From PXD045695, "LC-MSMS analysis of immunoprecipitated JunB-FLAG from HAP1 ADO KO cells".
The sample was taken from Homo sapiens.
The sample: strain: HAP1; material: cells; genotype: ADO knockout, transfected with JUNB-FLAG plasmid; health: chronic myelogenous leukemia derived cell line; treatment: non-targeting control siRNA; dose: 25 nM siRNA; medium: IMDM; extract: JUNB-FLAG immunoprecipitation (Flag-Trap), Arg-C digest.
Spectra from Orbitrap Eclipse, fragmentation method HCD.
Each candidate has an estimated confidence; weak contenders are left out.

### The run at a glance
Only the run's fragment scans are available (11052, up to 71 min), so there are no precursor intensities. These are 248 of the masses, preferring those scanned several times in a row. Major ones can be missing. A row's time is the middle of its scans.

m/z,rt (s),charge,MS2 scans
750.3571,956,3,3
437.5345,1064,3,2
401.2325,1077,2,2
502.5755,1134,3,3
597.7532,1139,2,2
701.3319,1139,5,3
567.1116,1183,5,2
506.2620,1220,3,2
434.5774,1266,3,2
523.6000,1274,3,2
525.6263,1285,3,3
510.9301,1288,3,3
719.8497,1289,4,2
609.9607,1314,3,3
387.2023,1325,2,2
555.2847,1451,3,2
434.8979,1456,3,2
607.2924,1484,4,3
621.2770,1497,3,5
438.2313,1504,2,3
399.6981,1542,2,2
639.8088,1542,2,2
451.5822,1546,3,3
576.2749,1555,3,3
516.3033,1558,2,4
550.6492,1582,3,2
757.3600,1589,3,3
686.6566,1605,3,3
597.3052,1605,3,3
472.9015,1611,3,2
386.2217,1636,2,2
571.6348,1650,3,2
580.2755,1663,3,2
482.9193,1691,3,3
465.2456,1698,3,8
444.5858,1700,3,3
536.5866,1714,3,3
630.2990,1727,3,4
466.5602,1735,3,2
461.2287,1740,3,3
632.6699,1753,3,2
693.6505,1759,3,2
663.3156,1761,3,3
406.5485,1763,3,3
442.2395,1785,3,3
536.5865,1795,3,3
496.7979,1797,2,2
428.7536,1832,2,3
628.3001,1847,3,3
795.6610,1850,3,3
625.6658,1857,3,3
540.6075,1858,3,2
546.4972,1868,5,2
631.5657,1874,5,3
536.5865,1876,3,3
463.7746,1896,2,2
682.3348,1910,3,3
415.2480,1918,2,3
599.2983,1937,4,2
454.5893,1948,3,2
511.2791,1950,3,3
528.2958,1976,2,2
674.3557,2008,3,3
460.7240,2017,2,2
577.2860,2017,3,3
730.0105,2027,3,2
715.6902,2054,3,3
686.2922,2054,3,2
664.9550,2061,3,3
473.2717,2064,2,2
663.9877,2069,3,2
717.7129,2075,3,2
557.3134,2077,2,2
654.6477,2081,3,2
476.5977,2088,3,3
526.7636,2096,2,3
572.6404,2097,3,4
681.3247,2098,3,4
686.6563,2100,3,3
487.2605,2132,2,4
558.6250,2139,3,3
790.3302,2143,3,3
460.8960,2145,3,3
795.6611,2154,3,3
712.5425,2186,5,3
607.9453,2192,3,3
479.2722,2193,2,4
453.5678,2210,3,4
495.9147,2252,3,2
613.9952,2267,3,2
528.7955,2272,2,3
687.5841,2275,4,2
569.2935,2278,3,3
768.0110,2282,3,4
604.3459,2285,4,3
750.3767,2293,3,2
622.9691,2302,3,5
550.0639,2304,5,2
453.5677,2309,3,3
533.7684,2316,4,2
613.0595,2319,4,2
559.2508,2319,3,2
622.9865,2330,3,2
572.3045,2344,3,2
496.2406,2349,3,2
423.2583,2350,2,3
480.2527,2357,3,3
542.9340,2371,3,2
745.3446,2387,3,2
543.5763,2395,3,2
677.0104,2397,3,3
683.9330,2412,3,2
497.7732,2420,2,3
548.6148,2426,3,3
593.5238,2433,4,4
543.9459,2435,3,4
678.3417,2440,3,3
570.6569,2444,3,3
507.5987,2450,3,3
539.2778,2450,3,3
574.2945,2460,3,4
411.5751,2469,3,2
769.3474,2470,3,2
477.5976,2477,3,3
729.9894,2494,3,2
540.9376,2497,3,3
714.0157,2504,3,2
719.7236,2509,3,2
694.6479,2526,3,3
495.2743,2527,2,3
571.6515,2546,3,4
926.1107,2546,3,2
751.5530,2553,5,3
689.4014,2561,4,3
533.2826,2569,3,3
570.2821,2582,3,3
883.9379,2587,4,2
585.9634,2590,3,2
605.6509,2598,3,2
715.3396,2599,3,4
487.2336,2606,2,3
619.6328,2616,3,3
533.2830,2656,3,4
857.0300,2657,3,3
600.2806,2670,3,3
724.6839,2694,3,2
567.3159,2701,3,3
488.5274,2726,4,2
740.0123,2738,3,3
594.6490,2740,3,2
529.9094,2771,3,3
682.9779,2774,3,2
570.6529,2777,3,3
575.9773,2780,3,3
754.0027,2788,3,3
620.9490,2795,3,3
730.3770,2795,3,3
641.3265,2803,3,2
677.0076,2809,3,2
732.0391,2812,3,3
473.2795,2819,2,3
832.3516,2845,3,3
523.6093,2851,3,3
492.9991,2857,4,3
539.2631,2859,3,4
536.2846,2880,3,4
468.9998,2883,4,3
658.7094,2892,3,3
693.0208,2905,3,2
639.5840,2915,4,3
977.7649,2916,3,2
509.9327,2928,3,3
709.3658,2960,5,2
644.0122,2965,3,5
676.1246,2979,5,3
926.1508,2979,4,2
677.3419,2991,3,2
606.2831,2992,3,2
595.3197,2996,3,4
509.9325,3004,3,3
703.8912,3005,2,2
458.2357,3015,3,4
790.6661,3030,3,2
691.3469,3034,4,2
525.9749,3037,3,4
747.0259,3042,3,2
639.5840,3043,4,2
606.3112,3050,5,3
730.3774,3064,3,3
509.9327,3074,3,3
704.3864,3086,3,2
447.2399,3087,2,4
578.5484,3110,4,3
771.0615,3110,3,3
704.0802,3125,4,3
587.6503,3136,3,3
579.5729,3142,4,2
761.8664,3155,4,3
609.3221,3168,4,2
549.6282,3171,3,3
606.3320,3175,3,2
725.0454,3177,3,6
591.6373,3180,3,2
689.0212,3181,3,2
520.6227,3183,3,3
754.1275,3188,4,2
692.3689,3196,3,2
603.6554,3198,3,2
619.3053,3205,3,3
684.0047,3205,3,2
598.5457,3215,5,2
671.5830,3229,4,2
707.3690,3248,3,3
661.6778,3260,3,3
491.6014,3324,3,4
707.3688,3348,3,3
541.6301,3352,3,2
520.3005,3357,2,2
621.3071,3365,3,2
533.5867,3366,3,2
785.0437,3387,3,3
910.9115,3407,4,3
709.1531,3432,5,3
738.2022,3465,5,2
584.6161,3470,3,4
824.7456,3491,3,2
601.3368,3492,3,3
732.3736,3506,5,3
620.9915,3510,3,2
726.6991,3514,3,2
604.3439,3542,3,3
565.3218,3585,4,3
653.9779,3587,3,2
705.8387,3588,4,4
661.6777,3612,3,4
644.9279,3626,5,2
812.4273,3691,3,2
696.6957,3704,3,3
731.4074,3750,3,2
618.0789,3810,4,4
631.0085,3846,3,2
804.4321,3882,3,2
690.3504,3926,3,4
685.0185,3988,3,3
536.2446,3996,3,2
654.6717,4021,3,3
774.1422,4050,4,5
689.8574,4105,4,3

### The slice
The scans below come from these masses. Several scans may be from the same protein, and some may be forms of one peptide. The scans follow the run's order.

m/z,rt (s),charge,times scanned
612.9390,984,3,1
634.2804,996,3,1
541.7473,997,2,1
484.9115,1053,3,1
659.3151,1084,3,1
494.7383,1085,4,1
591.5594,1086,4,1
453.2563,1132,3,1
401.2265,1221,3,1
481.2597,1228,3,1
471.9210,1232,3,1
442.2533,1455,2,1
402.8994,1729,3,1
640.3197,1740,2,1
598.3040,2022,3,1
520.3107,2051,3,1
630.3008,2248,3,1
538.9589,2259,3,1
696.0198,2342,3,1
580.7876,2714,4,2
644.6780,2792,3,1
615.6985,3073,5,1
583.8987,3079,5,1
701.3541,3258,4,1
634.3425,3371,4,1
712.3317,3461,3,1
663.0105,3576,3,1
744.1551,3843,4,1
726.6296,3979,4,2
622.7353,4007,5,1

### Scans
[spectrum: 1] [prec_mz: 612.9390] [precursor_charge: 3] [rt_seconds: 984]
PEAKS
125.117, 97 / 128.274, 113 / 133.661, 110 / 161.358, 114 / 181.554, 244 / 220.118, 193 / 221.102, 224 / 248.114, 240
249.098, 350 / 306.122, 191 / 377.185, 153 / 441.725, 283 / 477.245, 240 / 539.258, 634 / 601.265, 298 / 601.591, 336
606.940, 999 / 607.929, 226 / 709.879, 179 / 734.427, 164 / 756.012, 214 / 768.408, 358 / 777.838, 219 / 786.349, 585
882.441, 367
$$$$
Likeliest peptide: QHGC[+57.0215]TANDANTKYNSR - probable, 90%
Source protein: ADP-ribosylation factor GTPase-activating protein 2 (ARFGAP2, Q8N6H7)
Annotation: 248.114 b2-H2O, 249.098 b2-NH3, 306.122 b3-NH3, 441.725 y7^2, 477.245 y8^2, 539.258 y4, 606.940 prec-H2O^3, 768.408 y6, 777.838 y14-NH3^2, 786.349 y14^2, 882.441 y7

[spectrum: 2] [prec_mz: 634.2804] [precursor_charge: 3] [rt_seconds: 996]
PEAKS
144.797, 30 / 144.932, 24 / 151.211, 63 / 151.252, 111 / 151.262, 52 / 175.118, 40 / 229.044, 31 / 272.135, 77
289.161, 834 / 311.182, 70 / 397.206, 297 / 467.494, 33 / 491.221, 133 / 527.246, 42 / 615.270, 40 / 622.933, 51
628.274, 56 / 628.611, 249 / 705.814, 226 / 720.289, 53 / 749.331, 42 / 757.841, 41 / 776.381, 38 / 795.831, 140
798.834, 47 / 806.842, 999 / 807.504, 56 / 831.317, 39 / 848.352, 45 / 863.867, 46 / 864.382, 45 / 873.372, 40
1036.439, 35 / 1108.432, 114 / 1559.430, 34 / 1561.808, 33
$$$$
Likeliest peptide: GPRPGRGDMEQNDSDNR - secure, 99%
Source protein: Ras GTPase-activating protein-binding protein 2 (G3BP2, Q9UN86)
Annotation: 175.118 y1, 272.135 y2-NH3, 289.161 y2, 311.182 b3, 397.206 b8^2, 491.221 y4, 527.246 b10^2, 615.270 y16^3, 628.274 prec-H2O^3, 628.611 prec-NH3^3, 705.814 b13^2, 720.289 y6, 749.331 b14^2, 776.381 b8-NH3, 795.831 y14^2, 806.842 b15^2, 831.317 y7-NH3, 848.352 y7, 863.867 b16^2, 1108.432 y9

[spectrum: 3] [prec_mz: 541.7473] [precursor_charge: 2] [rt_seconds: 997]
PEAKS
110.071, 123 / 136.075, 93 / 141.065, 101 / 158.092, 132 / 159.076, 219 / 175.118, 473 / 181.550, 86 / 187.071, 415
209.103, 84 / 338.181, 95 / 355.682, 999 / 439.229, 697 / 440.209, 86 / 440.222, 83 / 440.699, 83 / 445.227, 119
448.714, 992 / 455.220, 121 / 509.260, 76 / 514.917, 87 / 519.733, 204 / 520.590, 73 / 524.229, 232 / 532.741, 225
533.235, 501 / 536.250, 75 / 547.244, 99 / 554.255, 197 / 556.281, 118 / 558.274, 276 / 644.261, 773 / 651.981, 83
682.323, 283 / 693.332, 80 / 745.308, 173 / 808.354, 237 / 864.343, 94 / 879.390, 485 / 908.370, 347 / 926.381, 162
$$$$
Likeliest peptide: GEADRDTYR - secure, 99%
Source protein: Small ribosomal subunit protein eS10 (RPS10, P46783)
Annotation: 136.075 imm. Y, 158.092 y1-NH3, 159.076 a2, 175.118 y1, 187.071 b2, 338.181 y2, 355.682 y5^2, 439.229 y3, 448.714 y7^2, 532.741 prec-H2O^2, 533.235 prec-NH3^2, 536.250 y4-H2O, 554.255 y4, 644.261 b6, 693.332 y5-NH3, 745.308 b7, 808.354 y6-NH3, 879.390 y7-NH3, 908.370 b8

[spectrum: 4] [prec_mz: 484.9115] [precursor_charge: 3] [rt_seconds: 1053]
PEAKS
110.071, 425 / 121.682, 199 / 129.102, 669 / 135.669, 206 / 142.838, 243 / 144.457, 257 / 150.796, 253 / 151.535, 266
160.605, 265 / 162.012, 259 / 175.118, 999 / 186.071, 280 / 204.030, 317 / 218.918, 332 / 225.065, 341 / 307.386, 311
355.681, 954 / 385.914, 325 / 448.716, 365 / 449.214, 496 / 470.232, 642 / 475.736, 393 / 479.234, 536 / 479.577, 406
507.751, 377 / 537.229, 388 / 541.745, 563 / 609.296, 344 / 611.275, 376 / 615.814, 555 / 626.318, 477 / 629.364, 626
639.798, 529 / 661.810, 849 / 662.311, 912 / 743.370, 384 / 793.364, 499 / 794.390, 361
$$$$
Relative to scan 3, the neutral mass is about 370.23 Da heavier. The peaks in common include that scan's y1, y5^2 and y7^2.
Likeliest peptide: LTRGEADRDTYR - probable, 90%
Source protein: Small ribosomal subunit protein eS10 (RPS10, P46783)
Annotation: 175.118 y1, 355.681 y5^2, 448.716 y7^2, 479.234 prec-NH3^3, 507.751 b9^2, 537.229 y4-NH3, 541.745 y9^2, 611.275 y10-NH3^2, 639.798 b11^2, 661.810 y11-NH3^2, 662.311 y11-NH3^2 iso1, 743.370 b7

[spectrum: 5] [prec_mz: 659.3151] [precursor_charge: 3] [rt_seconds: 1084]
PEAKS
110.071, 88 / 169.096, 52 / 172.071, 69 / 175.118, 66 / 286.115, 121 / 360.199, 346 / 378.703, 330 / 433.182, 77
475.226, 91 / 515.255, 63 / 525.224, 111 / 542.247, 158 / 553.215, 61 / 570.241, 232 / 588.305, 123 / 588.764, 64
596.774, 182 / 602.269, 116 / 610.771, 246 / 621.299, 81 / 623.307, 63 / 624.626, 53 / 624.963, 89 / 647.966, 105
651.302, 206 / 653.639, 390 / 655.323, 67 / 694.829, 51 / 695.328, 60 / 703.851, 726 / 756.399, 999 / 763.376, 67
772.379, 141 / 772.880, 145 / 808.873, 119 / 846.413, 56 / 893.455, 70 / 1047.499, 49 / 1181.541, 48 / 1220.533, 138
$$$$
Likeliest peptide: NGNFHPKQC[+57.0215]HPALDGQR - secure, 99%
Source protein: Insulin-like growth factor-binding protein 4 (IGFBP4, P22692)
Annotation: 110.071 imm. H, 169.096 internal-PA, 172.071 b2, 175.118 y1, 286.115 b3, 360.199 y3, 378.703 y7^2, 433.182 b4, 475.226 y4, 542.247 b9^2, 553.215 b5-NH3, 570.241 b5, 588.305 y5, 610.771 b10^2, 621.299 y16^3, 651.302 internal-PKQC[+57.0215]H, 653.639 prec-NH3^3, 655.323 y11^2, 703.851 y12^2, 756.399 y7, 763.376 y13-H2O^2, 772.379 y13^2, 772.880 y13^2 iso1, 808.873 b14^2, 893.455 y8, 1181.541 y10, 1220.533 b10

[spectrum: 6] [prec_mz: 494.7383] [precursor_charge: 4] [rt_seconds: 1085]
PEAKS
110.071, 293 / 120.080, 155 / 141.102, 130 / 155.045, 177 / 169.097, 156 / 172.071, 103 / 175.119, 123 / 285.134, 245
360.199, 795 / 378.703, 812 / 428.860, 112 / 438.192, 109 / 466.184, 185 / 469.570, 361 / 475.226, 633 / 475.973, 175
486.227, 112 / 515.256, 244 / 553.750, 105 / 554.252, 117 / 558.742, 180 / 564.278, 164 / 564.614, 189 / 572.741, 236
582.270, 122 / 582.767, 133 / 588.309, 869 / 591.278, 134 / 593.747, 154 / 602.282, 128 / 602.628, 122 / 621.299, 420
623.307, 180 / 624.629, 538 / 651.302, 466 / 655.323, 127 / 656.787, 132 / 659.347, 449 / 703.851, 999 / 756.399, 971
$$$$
Same neutral mass as scan 5, at another charge and at about the same time. Recurring here: that scan's y3, y4, y5, y7, y7^2, y11^2, y12^2 and y16^3.
Likeliest peptide: NGNFHPKQC[+57.0215]HPALDGQR - secure, 99%
Source protein: Insulin-like growth factor-binding protein 4 (IGFBP4, P22692)
Annotation: 110.071 imm. H, 120.080 imm. F, 141.102 internal-PA-CO, 155.045 b2-NH3, 169.097 internal-PA, 172.071 b2, 175.119 y1, 285.134 internal-FH, 360.199 y3, 378.703 y7^2, 466.184 internal-C[+57.0215]HPA, 469.570 y12^3, 475.226 y4, 515.256 y13^3, 554.252 internal-KQC[+57.0215]H, 564.278 y14^3, 564.614 y14^3 iso1, 582.270 y10-H2O^2, 582.767 y10-NH3^2, 588.309 y5, 591.278 y10^2, 621.299 y16^3, 651.302 internal-PKQC[+57.0215]H, 655.323 y11^2, 659.347 y6, 703.851 y12^2, 756.399 y7

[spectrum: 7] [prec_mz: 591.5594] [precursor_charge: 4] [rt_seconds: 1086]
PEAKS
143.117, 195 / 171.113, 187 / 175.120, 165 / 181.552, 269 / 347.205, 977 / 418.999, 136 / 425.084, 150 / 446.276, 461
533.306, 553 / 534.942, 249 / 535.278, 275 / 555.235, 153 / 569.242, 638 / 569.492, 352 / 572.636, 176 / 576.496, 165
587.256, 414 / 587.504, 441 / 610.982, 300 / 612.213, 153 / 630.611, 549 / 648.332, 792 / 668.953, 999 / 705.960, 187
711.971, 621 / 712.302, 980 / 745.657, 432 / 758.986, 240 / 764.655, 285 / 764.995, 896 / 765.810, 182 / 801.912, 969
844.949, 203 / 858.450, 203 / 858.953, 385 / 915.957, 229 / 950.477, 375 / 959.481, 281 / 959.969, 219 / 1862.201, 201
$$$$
Likeliest peptide: no reliable match

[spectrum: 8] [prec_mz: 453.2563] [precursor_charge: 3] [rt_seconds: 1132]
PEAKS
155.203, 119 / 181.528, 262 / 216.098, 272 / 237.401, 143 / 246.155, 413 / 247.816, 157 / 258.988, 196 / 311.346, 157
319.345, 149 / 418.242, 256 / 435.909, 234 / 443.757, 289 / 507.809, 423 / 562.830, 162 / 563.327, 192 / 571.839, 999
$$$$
Likeliest peptide: SQQKLRELEAR - probable, 90%
Source protein: Coiled-coil domain-containing protein 85C (CCDC85C, A6NKD9)
Annotation: 216.098 b2, 246.155 y2, 443.757 y7^2, 507.809 y8^2, 562.830 y9-H2O^2, 563.327 y9-NH3^2, 571.839 y9^2

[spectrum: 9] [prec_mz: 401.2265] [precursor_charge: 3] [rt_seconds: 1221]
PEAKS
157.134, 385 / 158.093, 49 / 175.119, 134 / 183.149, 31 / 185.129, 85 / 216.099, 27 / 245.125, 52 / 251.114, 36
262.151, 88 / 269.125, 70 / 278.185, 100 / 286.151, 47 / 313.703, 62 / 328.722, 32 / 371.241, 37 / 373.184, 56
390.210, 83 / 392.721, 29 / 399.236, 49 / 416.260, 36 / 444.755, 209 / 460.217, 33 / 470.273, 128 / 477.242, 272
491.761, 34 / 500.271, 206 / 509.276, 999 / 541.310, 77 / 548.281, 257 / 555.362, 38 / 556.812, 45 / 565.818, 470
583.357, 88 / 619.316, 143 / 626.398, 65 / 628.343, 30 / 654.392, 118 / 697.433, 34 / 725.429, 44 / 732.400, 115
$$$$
Likeliest peptide: ALERLAASQSR - secure, 99%
Source protein: Insulin-like growth factor-binding protein 4 (IGFBP4, P22692)
Annotation: 157.134 a2, 158.093 y1-NH3, 175.119 y1, 185.129 b2, 216.099 internal-SQ, 245.125 y2-NH3, 262.151 y2, 286.151 internal-ER, 373.184 y3-NH3, 390.210 y3, 399.236 internal-LER, 444.755 y8^2, 460.217 y4-NH3, 470.273 b4, 477.242 y4, 500.271 y9-H2O^2, 509.276 y9^2, 548.281 y5, 555.362 a5, 556.812 y10-H2O^2, 565.818 y10^2, 583.357 b5, 619.316 y6, 626.398 a6, 654.392 b6, 697.433 a7, 725.429 b7, 732.400 y7

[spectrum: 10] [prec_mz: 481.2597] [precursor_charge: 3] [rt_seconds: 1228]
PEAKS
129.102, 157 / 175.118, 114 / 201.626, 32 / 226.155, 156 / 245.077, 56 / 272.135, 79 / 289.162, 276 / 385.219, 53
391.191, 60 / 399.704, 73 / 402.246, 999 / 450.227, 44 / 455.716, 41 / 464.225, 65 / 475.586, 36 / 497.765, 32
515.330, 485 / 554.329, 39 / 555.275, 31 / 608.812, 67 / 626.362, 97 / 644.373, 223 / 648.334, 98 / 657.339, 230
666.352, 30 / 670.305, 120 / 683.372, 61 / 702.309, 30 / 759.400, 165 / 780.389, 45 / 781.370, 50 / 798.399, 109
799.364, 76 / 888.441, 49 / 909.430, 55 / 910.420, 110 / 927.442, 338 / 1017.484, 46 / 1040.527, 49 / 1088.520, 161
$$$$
Likeliest peptide: KPKAEEDEILNR - secure, 99%
Source protein: Calnexin (CANX, P27824)
Annotation: 175.118 y1, 201.626 y3^2, 226.155 b2, 245.077 internal-ED, 272.135 y2-NH3, 289.162 y2, 385.219 y3-NH3, 391.191 b7-NH3^2, 399.704 b7^2, 402.246 y3, 455.716 b8-NH3^2, 464.225 b8^2, 475.586 prec-NH3^3, 515.330 y4, 554.329 b5, 555.275 internal-PKAEE, 608.812 y10^2, 626.362 y5-H2O, 644.373 y5, 648.334 y11-H2O^2, 657.339 y11^2, 666.352 b6-NH3, 670.305 internal-PKAEED, 683.372 b6, 759.400 y6, 780.389 b7-H2O, 781.370 b7-NH3, 798.399 b7, 888.441 y7, 909.430 b8-H2O, 910.420 b8-NH3, 927.442 b8, 1017.484 y8, 1040.527 b9, 1088.520 y9

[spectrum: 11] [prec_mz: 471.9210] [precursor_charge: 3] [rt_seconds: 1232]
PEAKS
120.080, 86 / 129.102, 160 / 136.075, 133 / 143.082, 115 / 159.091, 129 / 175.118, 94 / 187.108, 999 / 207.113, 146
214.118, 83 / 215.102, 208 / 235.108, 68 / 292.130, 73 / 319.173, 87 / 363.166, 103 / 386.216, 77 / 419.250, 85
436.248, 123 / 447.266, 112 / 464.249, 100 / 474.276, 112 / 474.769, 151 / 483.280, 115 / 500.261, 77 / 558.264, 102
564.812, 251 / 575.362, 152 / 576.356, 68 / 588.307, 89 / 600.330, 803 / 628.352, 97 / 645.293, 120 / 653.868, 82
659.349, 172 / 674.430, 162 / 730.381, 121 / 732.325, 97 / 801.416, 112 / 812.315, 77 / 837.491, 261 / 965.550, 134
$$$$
Likeliest peptide: DVAYQYVKKGSR - secure, 99%
Source protein: Single-stranded DNA-binding protein, mitochondrial (SSBP1, Q04837)
Annotation: 136.075 imm. Y, 175.118 y1, 187.108 a2, 207.113 internal-AY-CO, 215.102 b2, 235.108 internal-AY, 292.130 internal-YQ, 319.173 y3, 363.166 internal-AYQ, 419.250 y7^2, 447.266 y4, 474.276 y8-H2O^2, 474.769 y8-NH3^2, 483.280 y8^2, 564.812 y9^2, 575.362 y5, 600.330 y10^2, 674.430 y6, 837.491 y7, 965.550 y8

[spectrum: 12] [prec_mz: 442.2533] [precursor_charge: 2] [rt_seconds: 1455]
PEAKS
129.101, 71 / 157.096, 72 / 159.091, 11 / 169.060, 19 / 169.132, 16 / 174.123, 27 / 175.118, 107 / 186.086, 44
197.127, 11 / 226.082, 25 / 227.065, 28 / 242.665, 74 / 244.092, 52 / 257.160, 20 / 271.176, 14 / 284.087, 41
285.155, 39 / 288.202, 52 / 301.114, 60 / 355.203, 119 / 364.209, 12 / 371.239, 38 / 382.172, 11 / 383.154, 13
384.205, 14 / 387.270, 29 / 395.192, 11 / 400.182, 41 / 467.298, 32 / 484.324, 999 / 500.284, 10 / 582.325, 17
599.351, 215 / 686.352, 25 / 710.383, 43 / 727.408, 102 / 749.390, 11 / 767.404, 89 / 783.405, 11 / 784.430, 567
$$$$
Likeliest peptide: VGQDPVLR - secure, 99%
Source protein: Single-stranded DNA-binding protein, mitochondrial (SSBP1, Q04837)
Annotation: 129.101 a2, 157.096 b2, 169.132 internal-PV-CO, 175.118 y1, 186.086 internal-GQ, 197.127 internal-PV, 242.665 y4^2, 244.092 internal-QD, 257.160 a3, 271.176 y2-NH3, 285.155 b3, 288.202 y2, 301.114 internal-GQD, 355.203 y6-H2O^2, 364.209 y6^2, 382.172 b4-H2O, 383.154 b4-NH3, 384.205 y7-NH3^2, 387.270 y3, 400.182 b4, 467.298 y4-NH3, 484.324 y4, 582.325 y5-NH3, 599.351 y5, 710.383 y6-NH3, 727.408 y6, 767.404 y7-NH3, 784.430 y7

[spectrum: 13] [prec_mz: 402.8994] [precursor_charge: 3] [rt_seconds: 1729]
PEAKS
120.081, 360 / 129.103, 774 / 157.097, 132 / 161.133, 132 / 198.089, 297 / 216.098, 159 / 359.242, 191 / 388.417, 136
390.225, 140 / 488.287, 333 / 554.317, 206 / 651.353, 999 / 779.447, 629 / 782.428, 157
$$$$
Likeliest peptide: VGSALKYEALR - secure, 99%
Source protein: EH domain-binding protein 1-like protein 1 (EHBP1L1, Q8N3D4)
Annotation: 129.103 a2, 157.097 b2, 198.089 internal-GSA-H2O, 216.098 internal-GSA, 359.242 y3, 390.225 y6^2, 488.287 y4, 554.317 y10^2, 651.353 y5, 779.447 y6

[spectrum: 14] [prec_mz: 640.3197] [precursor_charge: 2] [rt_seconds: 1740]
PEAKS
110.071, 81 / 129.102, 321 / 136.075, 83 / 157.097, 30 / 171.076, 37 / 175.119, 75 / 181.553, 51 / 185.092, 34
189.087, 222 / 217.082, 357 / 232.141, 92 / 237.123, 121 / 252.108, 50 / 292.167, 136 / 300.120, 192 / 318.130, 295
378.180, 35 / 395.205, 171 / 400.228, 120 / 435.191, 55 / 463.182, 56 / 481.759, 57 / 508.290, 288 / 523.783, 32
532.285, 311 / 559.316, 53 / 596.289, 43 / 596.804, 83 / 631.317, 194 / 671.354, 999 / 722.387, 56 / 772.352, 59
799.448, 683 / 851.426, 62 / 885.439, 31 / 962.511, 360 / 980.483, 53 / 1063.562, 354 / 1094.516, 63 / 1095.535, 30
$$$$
Likeliest peptide: SETYKYLYGR - secure, 99%
Source protein: Ras suppressor protein 1 (RSU1, Q15404)
Annotation: 136.075 imm. Y, 175.119 y1, 189.087 a2, 217.082 b2, 232.141 y2, 292.167 internal-YK, 300.120 b3-H2O, 318.130 b3, 378.180 y3-NH3, 395.205 y3, 400.228 y6^2, 463.182 b4-H2O, 481.759 y7^2, 508.290 y4, 532.285 y8^2, 596.804 y9^2, 631.317 prec-H2O^2, 671.354 y5, 772.352 b6, 799.448 y6, 885.439 b7, 962.511 y7, 1063.562 y8

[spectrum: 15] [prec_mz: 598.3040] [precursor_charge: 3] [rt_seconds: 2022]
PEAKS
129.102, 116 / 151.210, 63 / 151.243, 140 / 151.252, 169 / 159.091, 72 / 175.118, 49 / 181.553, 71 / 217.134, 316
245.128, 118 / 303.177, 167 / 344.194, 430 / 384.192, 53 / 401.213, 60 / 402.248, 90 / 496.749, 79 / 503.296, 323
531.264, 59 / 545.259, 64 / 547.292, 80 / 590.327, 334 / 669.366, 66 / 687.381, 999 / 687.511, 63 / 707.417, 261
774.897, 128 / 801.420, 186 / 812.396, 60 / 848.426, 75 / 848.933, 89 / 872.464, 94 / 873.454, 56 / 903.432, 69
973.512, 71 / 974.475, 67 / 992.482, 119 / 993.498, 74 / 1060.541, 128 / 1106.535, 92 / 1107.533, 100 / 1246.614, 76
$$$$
Likeliest peptide: no reliable match

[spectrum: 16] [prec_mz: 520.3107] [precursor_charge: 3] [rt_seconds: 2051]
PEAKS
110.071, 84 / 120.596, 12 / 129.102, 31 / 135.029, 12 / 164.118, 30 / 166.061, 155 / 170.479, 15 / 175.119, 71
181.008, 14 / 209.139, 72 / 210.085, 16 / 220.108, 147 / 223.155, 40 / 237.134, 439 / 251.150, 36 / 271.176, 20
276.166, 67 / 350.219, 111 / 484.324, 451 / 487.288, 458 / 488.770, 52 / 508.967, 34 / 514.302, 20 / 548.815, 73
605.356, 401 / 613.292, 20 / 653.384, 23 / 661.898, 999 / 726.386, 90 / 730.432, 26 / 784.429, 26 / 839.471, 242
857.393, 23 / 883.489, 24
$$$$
Compared with scan 12, the neutral mass is about 675.42 Da heavier. Shared peaks include scan 12's y1, y4 and y7.
Likeliest peptide: VHLLGRVGQDPVLR - secure, 99%
Source protein: Single-stranded DNA-binding protein, mitochondrial (SSBP1, Q04837)
Annotation: 110.071 imm. H, 175.119 y1, 209.139 a2, 223.155 internal-HL-CO, 237.134 b2, 251.150 internal-HL, 271.176 y2-NH3, 350.219 b3, 484.324 y4, 487.288 y13^3, 514.302 prec-H2O^3, 548.815 y10^2, 605.356 y11^2, 653.384 y12-NH3^2, 661.898 y12^2, 730.432 y13^2, 784.429 y7

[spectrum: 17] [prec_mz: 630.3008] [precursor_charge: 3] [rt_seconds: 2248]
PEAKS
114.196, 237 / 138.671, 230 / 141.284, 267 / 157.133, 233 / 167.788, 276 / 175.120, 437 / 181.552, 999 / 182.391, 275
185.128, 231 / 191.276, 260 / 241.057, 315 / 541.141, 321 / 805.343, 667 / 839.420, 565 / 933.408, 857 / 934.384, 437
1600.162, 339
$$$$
Likeliest peptide: IALGNEASTVQEEEQDR - probable, 90%
Source protein: Serine/threonine-protein kinase Nek3 (NEK3, P51956)
Annotation: 157.133 a2, 175.120 y1, 185.128 b2, 805.343 y6, 839.420 b9-H2O, 933.408 y7

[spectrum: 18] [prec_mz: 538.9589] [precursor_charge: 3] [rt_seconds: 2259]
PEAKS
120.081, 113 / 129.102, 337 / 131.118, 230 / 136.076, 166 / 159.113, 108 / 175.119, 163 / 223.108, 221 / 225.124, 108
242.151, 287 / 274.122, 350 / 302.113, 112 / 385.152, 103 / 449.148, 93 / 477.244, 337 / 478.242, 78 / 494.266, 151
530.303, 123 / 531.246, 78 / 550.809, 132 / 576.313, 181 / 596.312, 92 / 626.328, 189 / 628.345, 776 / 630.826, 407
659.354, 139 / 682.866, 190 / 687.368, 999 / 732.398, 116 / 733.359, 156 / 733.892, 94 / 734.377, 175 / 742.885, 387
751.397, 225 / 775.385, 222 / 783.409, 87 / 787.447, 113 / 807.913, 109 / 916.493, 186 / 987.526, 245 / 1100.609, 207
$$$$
Likeliest peptide: LQLC[+57.0215]LAEKENLQR - secure, 99%
Source protein: Tax1-binding protein 1 (TAX1BP1, Q86VP1)
Annotation: 175.119 y1, 225.124 b2-NH3, 242.151 b2, 274.122 internal-LC[+57.0215], 494.266 y8^2, 530.303 y4, 550.809 y9^2, 628.345 b5, 630.826 y10^2, 659.354 y5, 687.368 y11^2, 742.885 y12-NH3^2, 751.397 y12^2, 787.447 y6, 916.493 y7, 987.526 y8, 1100.609 y9

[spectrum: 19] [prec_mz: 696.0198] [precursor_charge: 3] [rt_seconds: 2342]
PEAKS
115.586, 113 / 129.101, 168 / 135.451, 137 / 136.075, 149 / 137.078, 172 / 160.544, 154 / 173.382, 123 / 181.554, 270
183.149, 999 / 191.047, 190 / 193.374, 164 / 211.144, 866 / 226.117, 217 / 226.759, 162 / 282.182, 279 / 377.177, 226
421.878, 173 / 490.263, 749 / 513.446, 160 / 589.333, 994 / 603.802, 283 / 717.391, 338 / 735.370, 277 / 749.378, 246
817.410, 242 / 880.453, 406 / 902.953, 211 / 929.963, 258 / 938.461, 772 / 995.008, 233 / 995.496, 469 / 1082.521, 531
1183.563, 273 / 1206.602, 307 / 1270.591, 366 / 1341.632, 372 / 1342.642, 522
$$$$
Likeliest peptide: PLATAYKASTSDYQVISDR - secure, 99%
Source protein: Nucleoporin NUP35 (NUP35, Q8NFH5)
Annotation: 136.075 imm. Y, 183.149 a2, 211.144 b2, 282.182 b3, 377.177 y3, 490.263 y4, 589.333 y5, 603.802 b12^2, 717.391 y6, 735.370 y13^2, 880.453 y7, 938.461 y17^2, 995.008 y18^2, 1082.521 y9, 1183.563 y10, 1206.602 b12, 1270.591 y11, 1341.632 y12, 1342.642 y12 iso1

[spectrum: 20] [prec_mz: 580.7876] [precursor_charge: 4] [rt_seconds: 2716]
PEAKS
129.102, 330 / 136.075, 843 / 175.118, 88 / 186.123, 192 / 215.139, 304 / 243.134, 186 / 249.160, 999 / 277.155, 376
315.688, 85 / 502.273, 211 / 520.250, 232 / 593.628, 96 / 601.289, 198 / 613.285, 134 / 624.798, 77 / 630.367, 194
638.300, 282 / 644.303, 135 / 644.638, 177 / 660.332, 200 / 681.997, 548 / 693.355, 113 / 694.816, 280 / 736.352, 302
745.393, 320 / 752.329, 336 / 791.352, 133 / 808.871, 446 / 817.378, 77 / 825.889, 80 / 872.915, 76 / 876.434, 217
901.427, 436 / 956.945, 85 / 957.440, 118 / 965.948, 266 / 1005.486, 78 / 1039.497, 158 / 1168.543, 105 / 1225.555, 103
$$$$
Likeliest peptide: IYLEGKIDYGEYMDKNNVR - secure, 99%
Source protein: Single-stranded DNA-binding protein, mitochondrial (SSBP1, Q04837)
Annotation: 136.075 imm. Y, 175.118 y1, 186.123 internal-GK, 215.139 internal-LE-CO, 243.134 internal-LE, 249.160 a2, 277.155 b2, 315.688 y5^2, 502.273 y4, 520.250 y8^2, 601.289 y15^3, 613.285 y10^2, 630.367 y5, 644.303 y16^3, 644.638 y16^3 iso1, 681.997 y17^3, 694.816 y11^2, 736.352 y18^3, 745.393 y6, 752.329 y12^2, 808.871 y13^2, 872.915 y14^2, 876.434 y7, 901.427 y15^2, 956.945 y16-H2O^2, 957.440 y16-NH3^2, 965.948 y16^2, 1039.497 y8, 1168.543 y9, 1225.555 y10

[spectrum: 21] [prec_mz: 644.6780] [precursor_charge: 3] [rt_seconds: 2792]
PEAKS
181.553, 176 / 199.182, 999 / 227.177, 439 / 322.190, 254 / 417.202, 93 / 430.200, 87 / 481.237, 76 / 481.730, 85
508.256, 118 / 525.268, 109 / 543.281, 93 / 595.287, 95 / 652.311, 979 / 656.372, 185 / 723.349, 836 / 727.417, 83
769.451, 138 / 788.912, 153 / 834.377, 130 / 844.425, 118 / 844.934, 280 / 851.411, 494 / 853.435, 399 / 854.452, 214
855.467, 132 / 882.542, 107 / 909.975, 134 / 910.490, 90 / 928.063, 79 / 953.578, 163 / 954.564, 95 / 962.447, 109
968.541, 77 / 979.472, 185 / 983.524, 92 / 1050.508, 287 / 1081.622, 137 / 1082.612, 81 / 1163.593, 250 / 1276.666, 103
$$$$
Likeliest peptide: LLEGDKLLAQQAGSGEFR - secure, 99%
Source protein: Coiled-coil domain-containing protein 85C (CCDC85C, A6NKD9)
Annotation: 199.182 a2, 227.177 b2, 322.190 y2, 417.202 y8-H2O^2, 430.200 internal-EGDK, 481.237 y9-H2O^2, 481.730 y9-NH3^2, 508.256 y4, 595.287 y5, 652.311 y6, 656.372 b6, 723.349 y7, 769.451 b7, 788.912 y15^2, 834.377 y8-NH3, 844.425 y16-H2O^2, 844.934 y16-NH3^2, 851.411 y8, 853.435 y16^2, 882.542 b8, 909.975 y17^2, 953.578 b9, 962.447 y9-NH3, 979.472 y9, 1050.508 y10, 1081.622 b10, 1163.593 y11, 1276.666 y12

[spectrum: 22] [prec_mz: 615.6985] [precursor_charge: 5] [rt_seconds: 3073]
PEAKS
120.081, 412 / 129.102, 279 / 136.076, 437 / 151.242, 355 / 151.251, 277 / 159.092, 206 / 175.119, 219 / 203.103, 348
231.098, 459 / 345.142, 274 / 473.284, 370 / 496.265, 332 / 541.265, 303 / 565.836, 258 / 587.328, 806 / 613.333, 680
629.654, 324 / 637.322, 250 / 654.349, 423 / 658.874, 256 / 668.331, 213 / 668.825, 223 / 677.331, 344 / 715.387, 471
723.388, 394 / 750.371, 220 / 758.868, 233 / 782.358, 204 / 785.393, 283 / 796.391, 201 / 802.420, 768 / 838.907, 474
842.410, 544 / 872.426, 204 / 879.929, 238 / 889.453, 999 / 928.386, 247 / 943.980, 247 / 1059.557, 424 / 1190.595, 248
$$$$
Likeliest peptide: IPQDHSESFFPLLTNEHTEDLQSPHR - uncertain, 60%
Source protein: Adhesion G protein-coupled receptor L3 (ADGRL3, Q9HAR2), if the peptide is right
Annotation: 120.081 imm. F, 175.119 y1, 496.265 y4, 629.654 y16^3, 782.358 y13^2, 838.907 y14^2, 943.980 y16^2
Likely co-fragmented peptide: TENPVIMGLSSQNGQLR, charge 3, m/z 615.32; its peaks: 231.098 b2, 345.142 b3, 473.284 y4, 541.265 b5, 587.328 y5, 654.349 b6, 715.387 y6, 785.393 b7, 802.420 y7, 842.410 b8, 889.453 y8, 1059.557 y10, 1190.595 y11

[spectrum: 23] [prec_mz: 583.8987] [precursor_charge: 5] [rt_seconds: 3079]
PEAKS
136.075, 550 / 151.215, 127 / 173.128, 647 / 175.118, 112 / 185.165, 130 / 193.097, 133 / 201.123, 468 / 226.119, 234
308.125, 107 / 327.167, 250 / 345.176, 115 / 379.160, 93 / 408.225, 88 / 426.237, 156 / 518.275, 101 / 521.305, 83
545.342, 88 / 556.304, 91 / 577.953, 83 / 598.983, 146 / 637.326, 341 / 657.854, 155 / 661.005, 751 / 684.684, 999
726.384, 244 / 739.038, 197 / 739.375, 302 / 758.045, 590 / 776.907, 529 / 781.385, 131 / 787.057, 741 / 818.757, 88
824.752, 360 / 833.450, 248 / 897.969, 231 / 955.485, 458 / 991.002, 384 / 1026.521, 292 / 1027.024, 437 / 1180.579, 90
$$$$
Likeliest peptide: GSVTVLSGYAADEITHC[+57.0215]IRPQDIKER - secure, 99%
Source protein: RNA demethylase ALKBH5 (ALKBH5, Q6P6C2)
Annotation: 136.075 imm. Y, 173.128 internal-VT-CO, 175.118 y1, 201.123 internal-VT, 226.119 b3-H2O, 308.125 internal-SGY, 327.167 b4-H2O, 345.176 b4, 379.160 internal-SGYA, 426.237 b5-H2O, 518.275 y12^3, 545.342 y4, 598.983 y14^3, 637.326 y15^3, 657.854 y10^2, 661.005 y16^3, 684.684 y17^3, 726.384 y11^2, 739.038 y18^3, 739.375 y18^3 iso1, 758.045 y19^3, 776.907 y12^2, 787.057 y20^3, 824.752 y21^3, 833.450 y13^2, 897.969 y14^2, 955.485 y15^2, 991.002 y16^2, 1026.521 y17^2, 1027.024 y17^2 iso1

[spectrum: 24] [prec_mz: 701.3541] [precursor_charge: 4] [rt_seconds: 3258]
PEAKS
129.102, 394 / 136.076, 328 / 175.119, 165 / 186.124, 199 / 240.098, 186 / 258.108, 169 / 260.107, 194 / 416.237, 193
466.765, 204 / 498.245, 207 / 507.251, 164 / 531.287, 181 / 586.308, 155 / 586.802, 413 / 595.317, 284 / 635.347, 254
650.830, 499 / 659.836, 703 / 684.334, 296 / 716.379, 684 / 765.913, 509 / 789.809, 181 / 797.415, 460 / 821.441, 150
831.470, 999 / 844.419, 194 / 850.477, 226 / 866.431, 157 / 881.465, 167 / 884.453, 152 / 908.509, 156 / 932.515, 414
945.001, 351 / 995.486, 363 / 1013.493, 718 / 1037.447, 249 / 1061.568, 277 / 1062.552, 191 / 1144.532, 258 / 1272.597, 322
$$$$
Likeliest peptide: SSVSHSVLSEMQVIEQETPVSAKSSR - secure, 99%
Source protein: ADP-ribosylation factor GTPase-activating protein 2 (ARFGAP2, Q8N6H7)
Annotation: 175.119 y1, 240.098 internal-EQ-H2O, 258.108 internal-EQ, 260.107 internal-MQ, 416.237 y8^2, 466.765 y9^2, 498.245 b10-H2O^2, 507.251 b10^2, 531.287 y10^2, 586.308 y11-H2O^2, 586.802 y11-NH3^2, 595.317 y11^2, 635.347 y6, 650.830 y12-H2O^2, 659.836 y12^2, 684.334 b7, 716.379 y13^2, 765.913 y14^2, 797.415 b8, 821.441 y15-NH3^2, 831.470 y8, 866.431 b9-H2O, 884.453 b9, 932.515 y9, 995.486 b10-H2O, 1013.493 b10, 1061.568 y10, 1144.532 b11, 1272.597 b12

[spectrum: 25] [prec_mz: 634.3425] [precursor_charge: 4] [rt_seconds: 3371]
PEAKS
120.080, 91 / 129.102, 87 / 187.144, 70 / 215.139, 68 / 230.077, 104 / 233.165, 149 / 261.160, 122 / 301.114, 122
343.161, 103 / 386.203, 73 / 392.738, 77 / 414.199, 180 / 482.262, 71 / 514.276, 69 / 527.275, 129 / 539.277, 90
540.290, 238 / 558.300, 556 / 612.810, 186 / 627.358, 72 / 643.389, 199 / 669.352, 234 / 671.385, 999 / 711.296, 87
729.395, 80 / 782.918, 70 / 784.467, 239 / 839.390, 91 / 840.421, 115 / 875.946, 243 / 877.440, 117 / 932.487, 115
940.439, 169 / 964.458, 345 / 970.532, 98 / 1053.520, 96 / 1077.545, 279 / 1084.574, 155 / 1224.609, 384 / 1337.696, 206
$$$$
Likeliest peptide: RQATTIIADNIIFLSDQTKEKE - secure, 99%
Source protein: Single-stranded DNA-binding protein, mitochondrial (SSBP1, Q04837)
Annotation: 120.080 imm. F, 187.144 internal-TI-CO, 215.139 internal-TI, 230.077 internal-DN, 233.165 internal-IF-CO, 261.160 internal-IF, 301.114 internal-ADN, 343.161 internal-DNI, 392.738 b7^2, 414.199 internal-IADN, 539.277 y9^2, 540.290 b5-H2O, 558.300 b5, 612.810 y10^2, 643.389 a6, 669.352 y11^2, 671.385 b6, 782.918 y13^2, 784.467 b7, 840.421 y14^2, 875.946 y15^2, 932.487 y16^2, 964.458 y8, 970.532 b9, 1077.545 y9, 1084.574 b10, 1224.609 y10, 1337.696 y11

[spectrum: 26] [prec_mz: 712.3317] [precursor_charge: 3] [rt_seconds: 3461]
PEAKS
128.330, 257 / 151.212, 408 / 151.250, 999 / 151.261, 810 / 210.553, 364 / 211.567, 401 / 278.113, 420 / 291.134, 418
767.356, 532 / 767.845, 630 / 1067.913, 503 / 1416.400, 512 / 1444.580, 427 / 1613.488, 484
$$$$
Likeliest peptide: YNPNLNTWEHVC[+57.0215]SLMTR - uncertain, 60%
Source protein: Kelch-like protein 11 (KLHL11, Q9NVR0), if the peptide is right
Annotation: 278.113 b2, 767.356 y6

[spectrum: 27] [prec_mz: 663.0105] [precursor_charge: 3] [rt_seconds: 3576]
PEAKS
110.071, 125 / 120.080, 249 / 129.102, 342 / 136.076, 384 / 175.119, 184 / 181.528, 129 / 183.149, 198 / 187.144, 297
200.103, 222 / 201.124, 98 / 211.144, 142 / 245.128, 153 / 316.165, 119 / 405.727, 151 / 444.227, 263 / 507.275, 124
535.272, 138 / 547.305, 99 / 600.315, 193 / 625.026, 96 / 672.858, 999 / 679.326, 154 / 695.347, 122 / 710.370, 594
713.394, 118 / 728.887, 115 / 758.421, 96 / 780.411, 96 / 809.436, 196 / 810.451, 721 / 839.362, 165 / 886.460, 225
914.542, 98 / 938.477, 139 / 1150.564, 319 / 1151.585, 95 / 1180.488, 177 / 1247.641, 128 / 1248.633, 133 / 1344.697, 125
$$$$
Likeliest peptide: AQPFAQPPGPWPLSSPGPR - probable, 90%
Source protein: MAPK regulated corepressor interacting protein 2 (MCRIP2, Q9BUT9)
Annotation: 120.080 imm. F, 175.119 y1, 200.103 b2, 316.165 internal-PFA, 405.727 y8^2, 444.227 b4, 600.315 y6, 672.858 y13^2, 713.394 y7, 810.451 y8, 1247.641 y12, 1344.697 y13

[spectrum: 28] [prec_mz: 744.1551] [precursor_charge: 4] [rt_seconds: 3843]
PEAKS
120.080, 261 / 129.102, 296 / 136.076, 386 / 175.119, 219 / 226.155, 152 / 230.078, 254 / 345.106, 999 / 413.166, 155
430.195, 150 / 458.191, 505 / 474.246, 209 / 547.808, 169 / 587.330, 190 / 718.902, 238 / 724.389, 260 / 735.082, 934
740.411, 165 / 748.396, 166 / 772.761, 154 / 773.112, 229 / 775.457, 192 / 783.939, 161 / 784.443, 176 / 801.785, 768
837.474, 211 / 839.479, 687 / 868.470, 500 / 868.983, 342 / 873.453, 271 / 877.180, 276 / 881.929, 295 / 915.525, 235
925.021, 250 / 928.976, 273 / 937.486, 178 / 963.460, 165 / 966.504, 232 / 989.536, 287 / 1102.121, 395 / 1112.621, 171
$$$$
Likeliest peptide: DNDLISLPKEIGELTQLKELHIQGNR - secure, 99%
Source protein: Ras suppressor protein 1 (RSU1, Q15404)
Annotation: 175.119 y1, 226.155 internal-PK, 230.078 b2, 345.106 b3, 430.195 a4, 458.191 b4, 474.246 y4, 547.808 y9^2, 587.330 y5, 718.902 y12^2, 724.389 y6, 735.082 y19^3, 772.761 y20^3, 775.457 y13^2, 801.785 y21^3, 837.474 y7, 839.479 y22^3, 868.470 y15^2, 877.180 y23^3, 915.525 y24^3, 925.021 y16^2, 966.504 y8, 989.536 y17^2, 1102.121 y19^2

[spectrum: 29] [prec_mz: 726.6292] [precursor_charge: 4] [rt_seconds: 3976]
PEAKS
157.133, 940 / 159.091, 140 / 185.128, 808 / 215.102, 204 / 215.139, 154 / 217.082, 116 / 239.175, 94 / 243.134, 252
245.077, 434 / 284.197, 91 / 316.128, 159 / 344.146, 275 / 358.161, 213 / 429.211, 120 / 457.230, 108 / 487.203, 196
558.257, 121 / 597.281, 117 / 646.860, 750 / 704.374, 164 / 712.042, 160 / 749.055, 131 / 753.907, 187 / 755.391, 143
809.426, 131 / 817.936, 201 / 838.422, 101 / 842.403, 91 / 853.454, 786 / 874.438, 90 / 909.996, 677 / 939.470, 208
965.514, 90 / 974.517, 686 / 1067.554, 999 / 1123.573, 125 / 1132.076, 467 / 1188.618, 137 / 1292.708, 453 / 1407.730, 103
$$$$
Likeliest peptide: ALVDELEWEIAQVDPKKTIQMGSFR - secure, 99%
Source protein: Protein canopy homolog 2 (CNPY2, Q9Y2B0)
Annotation: 157.133 a2, 159.091 imm. W, 185.128 b2, 215.102 internal-VD, 215.139 internal-TI, 217.082 internal-DE-CO, 243.134 internal-EL, 245.077 internal-DE, 284.197 b3, 316.128 internal-EW, 344.146 internal-VDE, 358.161 internal-DEL, 429.211 internal-LEW, 457.230 internal-LVDE, 487.203 internal-DELE, 558.257 internal-ELEW, 597.281 y5, 646.860 y11^2, 704.374 y12^2, 712.042 y18^3, 753.907 y13^2, 809.426 y14-NH3^2, 817.936 y14^2, 838.422 y7, 853.454 y15^2, 909.996 y16^2, 939.470 y8, 965.514 y17-H2O^2, 974.517 y17^2, 1123.573 y19-NH3^2, 1132.076 y19^2, 1188.618 y20^2, 1292.708 y11, 1407.730 y12

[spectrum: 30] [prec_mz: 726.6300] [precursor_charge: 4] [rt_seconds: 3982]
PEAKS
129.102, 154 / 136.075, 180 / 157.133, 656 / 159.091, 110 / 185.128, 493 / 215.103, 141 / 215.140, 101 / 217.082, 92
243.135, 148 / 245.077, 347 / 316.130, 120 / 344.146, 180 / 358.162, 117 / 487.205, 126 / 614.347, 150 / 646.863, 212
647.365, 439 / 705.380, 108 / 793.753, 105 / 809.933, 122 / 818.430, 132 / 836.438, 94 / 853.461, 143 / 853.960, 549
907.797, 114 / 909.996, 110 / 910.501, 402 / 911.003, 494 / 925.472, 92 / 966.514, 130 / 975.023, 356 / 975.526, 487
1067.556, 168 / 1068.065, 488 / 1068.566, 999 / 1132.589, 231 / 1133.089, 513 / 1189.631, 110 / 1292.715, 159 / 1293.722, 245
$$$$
Same precursor as scan 29 and at about the same time. Shared peaks include scan 29's b2, y11, y11^2, y15^2 and y16^2.
Likeliest peptide: ALVDELEWEIAQVDPKKTIQMGSFR - uncertain, 60%
Source protein: Protein canopy homolog 2 (CNPY2, Q9Y2B0), if the peptide is right
Annotation: 157.133 a2, 159.091 imm. W, 185.128 b2, 344.146 internal-VDE, 358.162 internal-DEL, 487.205 internal-DELE, 646.863 y11^2, 853.461 y15^2, 909.996 y16^2, 1067.556 y9, 1292.715 y11, 1293.722 y11 iso1

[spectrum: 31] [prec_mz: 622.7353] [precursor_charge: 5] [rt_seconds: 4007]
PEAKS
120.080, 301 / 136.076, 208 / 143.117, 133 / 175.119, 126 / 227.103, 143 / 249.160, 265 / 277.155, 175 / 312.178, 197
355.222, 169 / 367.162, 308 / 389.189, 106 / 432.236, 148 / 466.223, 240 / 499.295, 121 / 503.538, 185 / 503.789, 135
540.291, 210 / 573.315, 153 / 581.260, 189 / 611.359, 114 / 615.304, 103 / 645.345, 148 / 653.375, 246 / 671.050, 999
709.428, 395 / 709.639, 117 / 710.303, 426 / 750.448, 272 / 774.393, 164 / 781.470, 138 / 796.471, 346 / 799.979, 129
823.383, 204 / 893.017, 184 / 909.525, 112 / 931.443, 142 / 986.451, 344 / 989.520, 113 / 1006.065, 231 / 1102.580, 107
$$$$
Likeliest peptide: LYPPGDVDEIPEWVHQLVIQKLVEHR - probable, 90%
Source protein: RNA demethylase ALKBH5 (ALKBH5, Q6P6C2)
Annotation: 136.076 imm. Y, 175.119 y1, 227.103 internal-PE, 249.160 a2, 277.155 b2, 312.178 y2, 367.162 internal-PPGD, 540.291 y4, 581.260 internal-PPGDVD, 653.375 y5, 671.050 y16^3, 750.448 y12^2, 781.470 y6, 799.979 y13^2, 893.017 y14^2, 909.525 y7, 986.451 b9, 1006.065 y16^2

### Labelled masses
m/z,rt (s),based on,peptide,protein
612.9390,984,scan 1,QHGC[+57.0215]TANDANTKYNSR,ARFGAP2
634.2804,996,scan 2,GPRPGRGDMEQNDSDNR,G3BP2
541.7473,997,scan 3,GEADRDTYR,RPS10
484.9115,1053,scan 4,LTRGEADRDTYR,RPS10
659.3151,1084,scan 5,NGNFHPKQC[+57.0215]HPALDGQR,IGFBP4
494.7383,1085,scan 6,NGNFHPKQC[+57.0215]HPALDGQR,IGFBP4
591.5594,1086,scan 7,unassigned,-
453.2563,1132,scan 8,SQQKLRELEAR,CCDC85C
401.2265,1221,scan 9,ALERLAASQSR,IGFBP4
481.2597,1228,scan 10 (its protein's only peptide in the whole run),KPKAEEDEILNR,CANX (rests on one peptide)
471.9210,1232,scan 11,DVAYQYVKKGSR,SSBP1
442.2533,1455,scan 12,VGQDPVLR,SSBP1
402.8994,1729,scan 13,VGSALKYEALR,EHBP1L1
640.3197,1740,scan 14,SETYKYLYGR,RSU1
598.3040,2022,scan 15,unassigned,-
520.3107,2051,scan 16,VHLLGRVGQDPVLR,SSBP1
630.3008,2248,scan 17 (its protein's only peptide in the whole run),IALGNEASTVQEEEQDR,NEK3 (rests on one peptide)
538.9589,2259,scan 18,LQLC[+57.0215]LAEKENLQR,TAX1BP1
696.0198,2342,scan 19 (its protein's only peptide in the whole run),PLATAYKASTSDYQVISDR,NUP35 (rests on one peptide)
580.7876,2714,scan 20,IYLEGKIDYGEYMDKNNVR,SSBP1
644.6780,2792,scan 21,LLEGDKLLAQQAGSGEFR,CCDC85C
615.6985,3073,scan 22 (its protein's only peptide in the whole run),IPQDHSESFFPLLTNEHTEDLQSPHR (uncertain),"ADGRL3, if the peptide is right (rests on one peptide)"
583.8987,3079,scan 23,GSVTVLSGYAADEITHC[+57.0215]IRPQDIKER,ALKBH5
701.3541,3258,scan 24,SSVSHSVLSEMQVIEQETPVSAKSSR,ARFGAP2
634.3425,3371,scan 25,RQATTIIADNIIFLSDQTKEKE,SSBP1
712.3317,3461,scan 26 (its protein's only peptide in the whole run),YNPNLNTWEHVC[+57.0215]SLMTR (uncertain),"KLHL11, if the peptide is right (rests on one peptide)"
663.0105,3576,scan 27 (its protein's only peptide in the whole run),AQPFAQPPGPWPLSSPGPR,MCRIP2 (rests on one peptide)
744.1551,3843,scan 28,DNDLISLPKEIGELTQLKELHIQGNR,RSU1
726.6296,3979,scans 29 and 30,ALVDELEWEIAQVDPKKTIQMGSFR,CNPY2
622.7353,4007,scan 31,LYPPGDVDEIPEWVHQLVIQKLVEHR,ALKBH5

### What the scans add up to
- Scans 1 and 24: 2 peptides of ADP-ribosylation factor GTPase-activating protein 2 (ARFGAP2, Q8N6H7). These scans cover residues 94-109 and 314-339 of its 521 residues.
- Scans 3 and 4: 2 peptides of Small ribosomal subunit protein eS10 (RPS10, P46783). These scans cover residues 117-128 of its 165 residues.
- Scans 5, 6 and 9: 2 peptides of Insulin-like growth factor-binding protein 4 (IGFBP4, P22692). These scans cover residues 181-191 and 207-223 of its 258 residues.
- Scans 8 and 21: 2 peptides of Coiled-coil domain-containing protein 85C (CCDC85C, A6NKD9). These scans cover residues 123-133 and 280-297 of its 419 residues.
- Scans 11, 12, 16, 20 and 25: 5 peptides of Single-stranded DNA-binding protein, mitochondrial (SSBP1, Q04837). These scans cover residues 33-46 and 96-148 of its 148 residues.
- Scans 14 and 28: 2 peptides of Ras suppressor protein 1 (RSU1, Q15404). These scans cover residues 166-191 and 239-248 of its 277 residues.
- Scans 23 and 31: 2 peptides of RNA demethylase ALKBH5 (ALKBH5, Q6P6C2). These scans cover residues 155-180 and 251-276 of its 394 residues.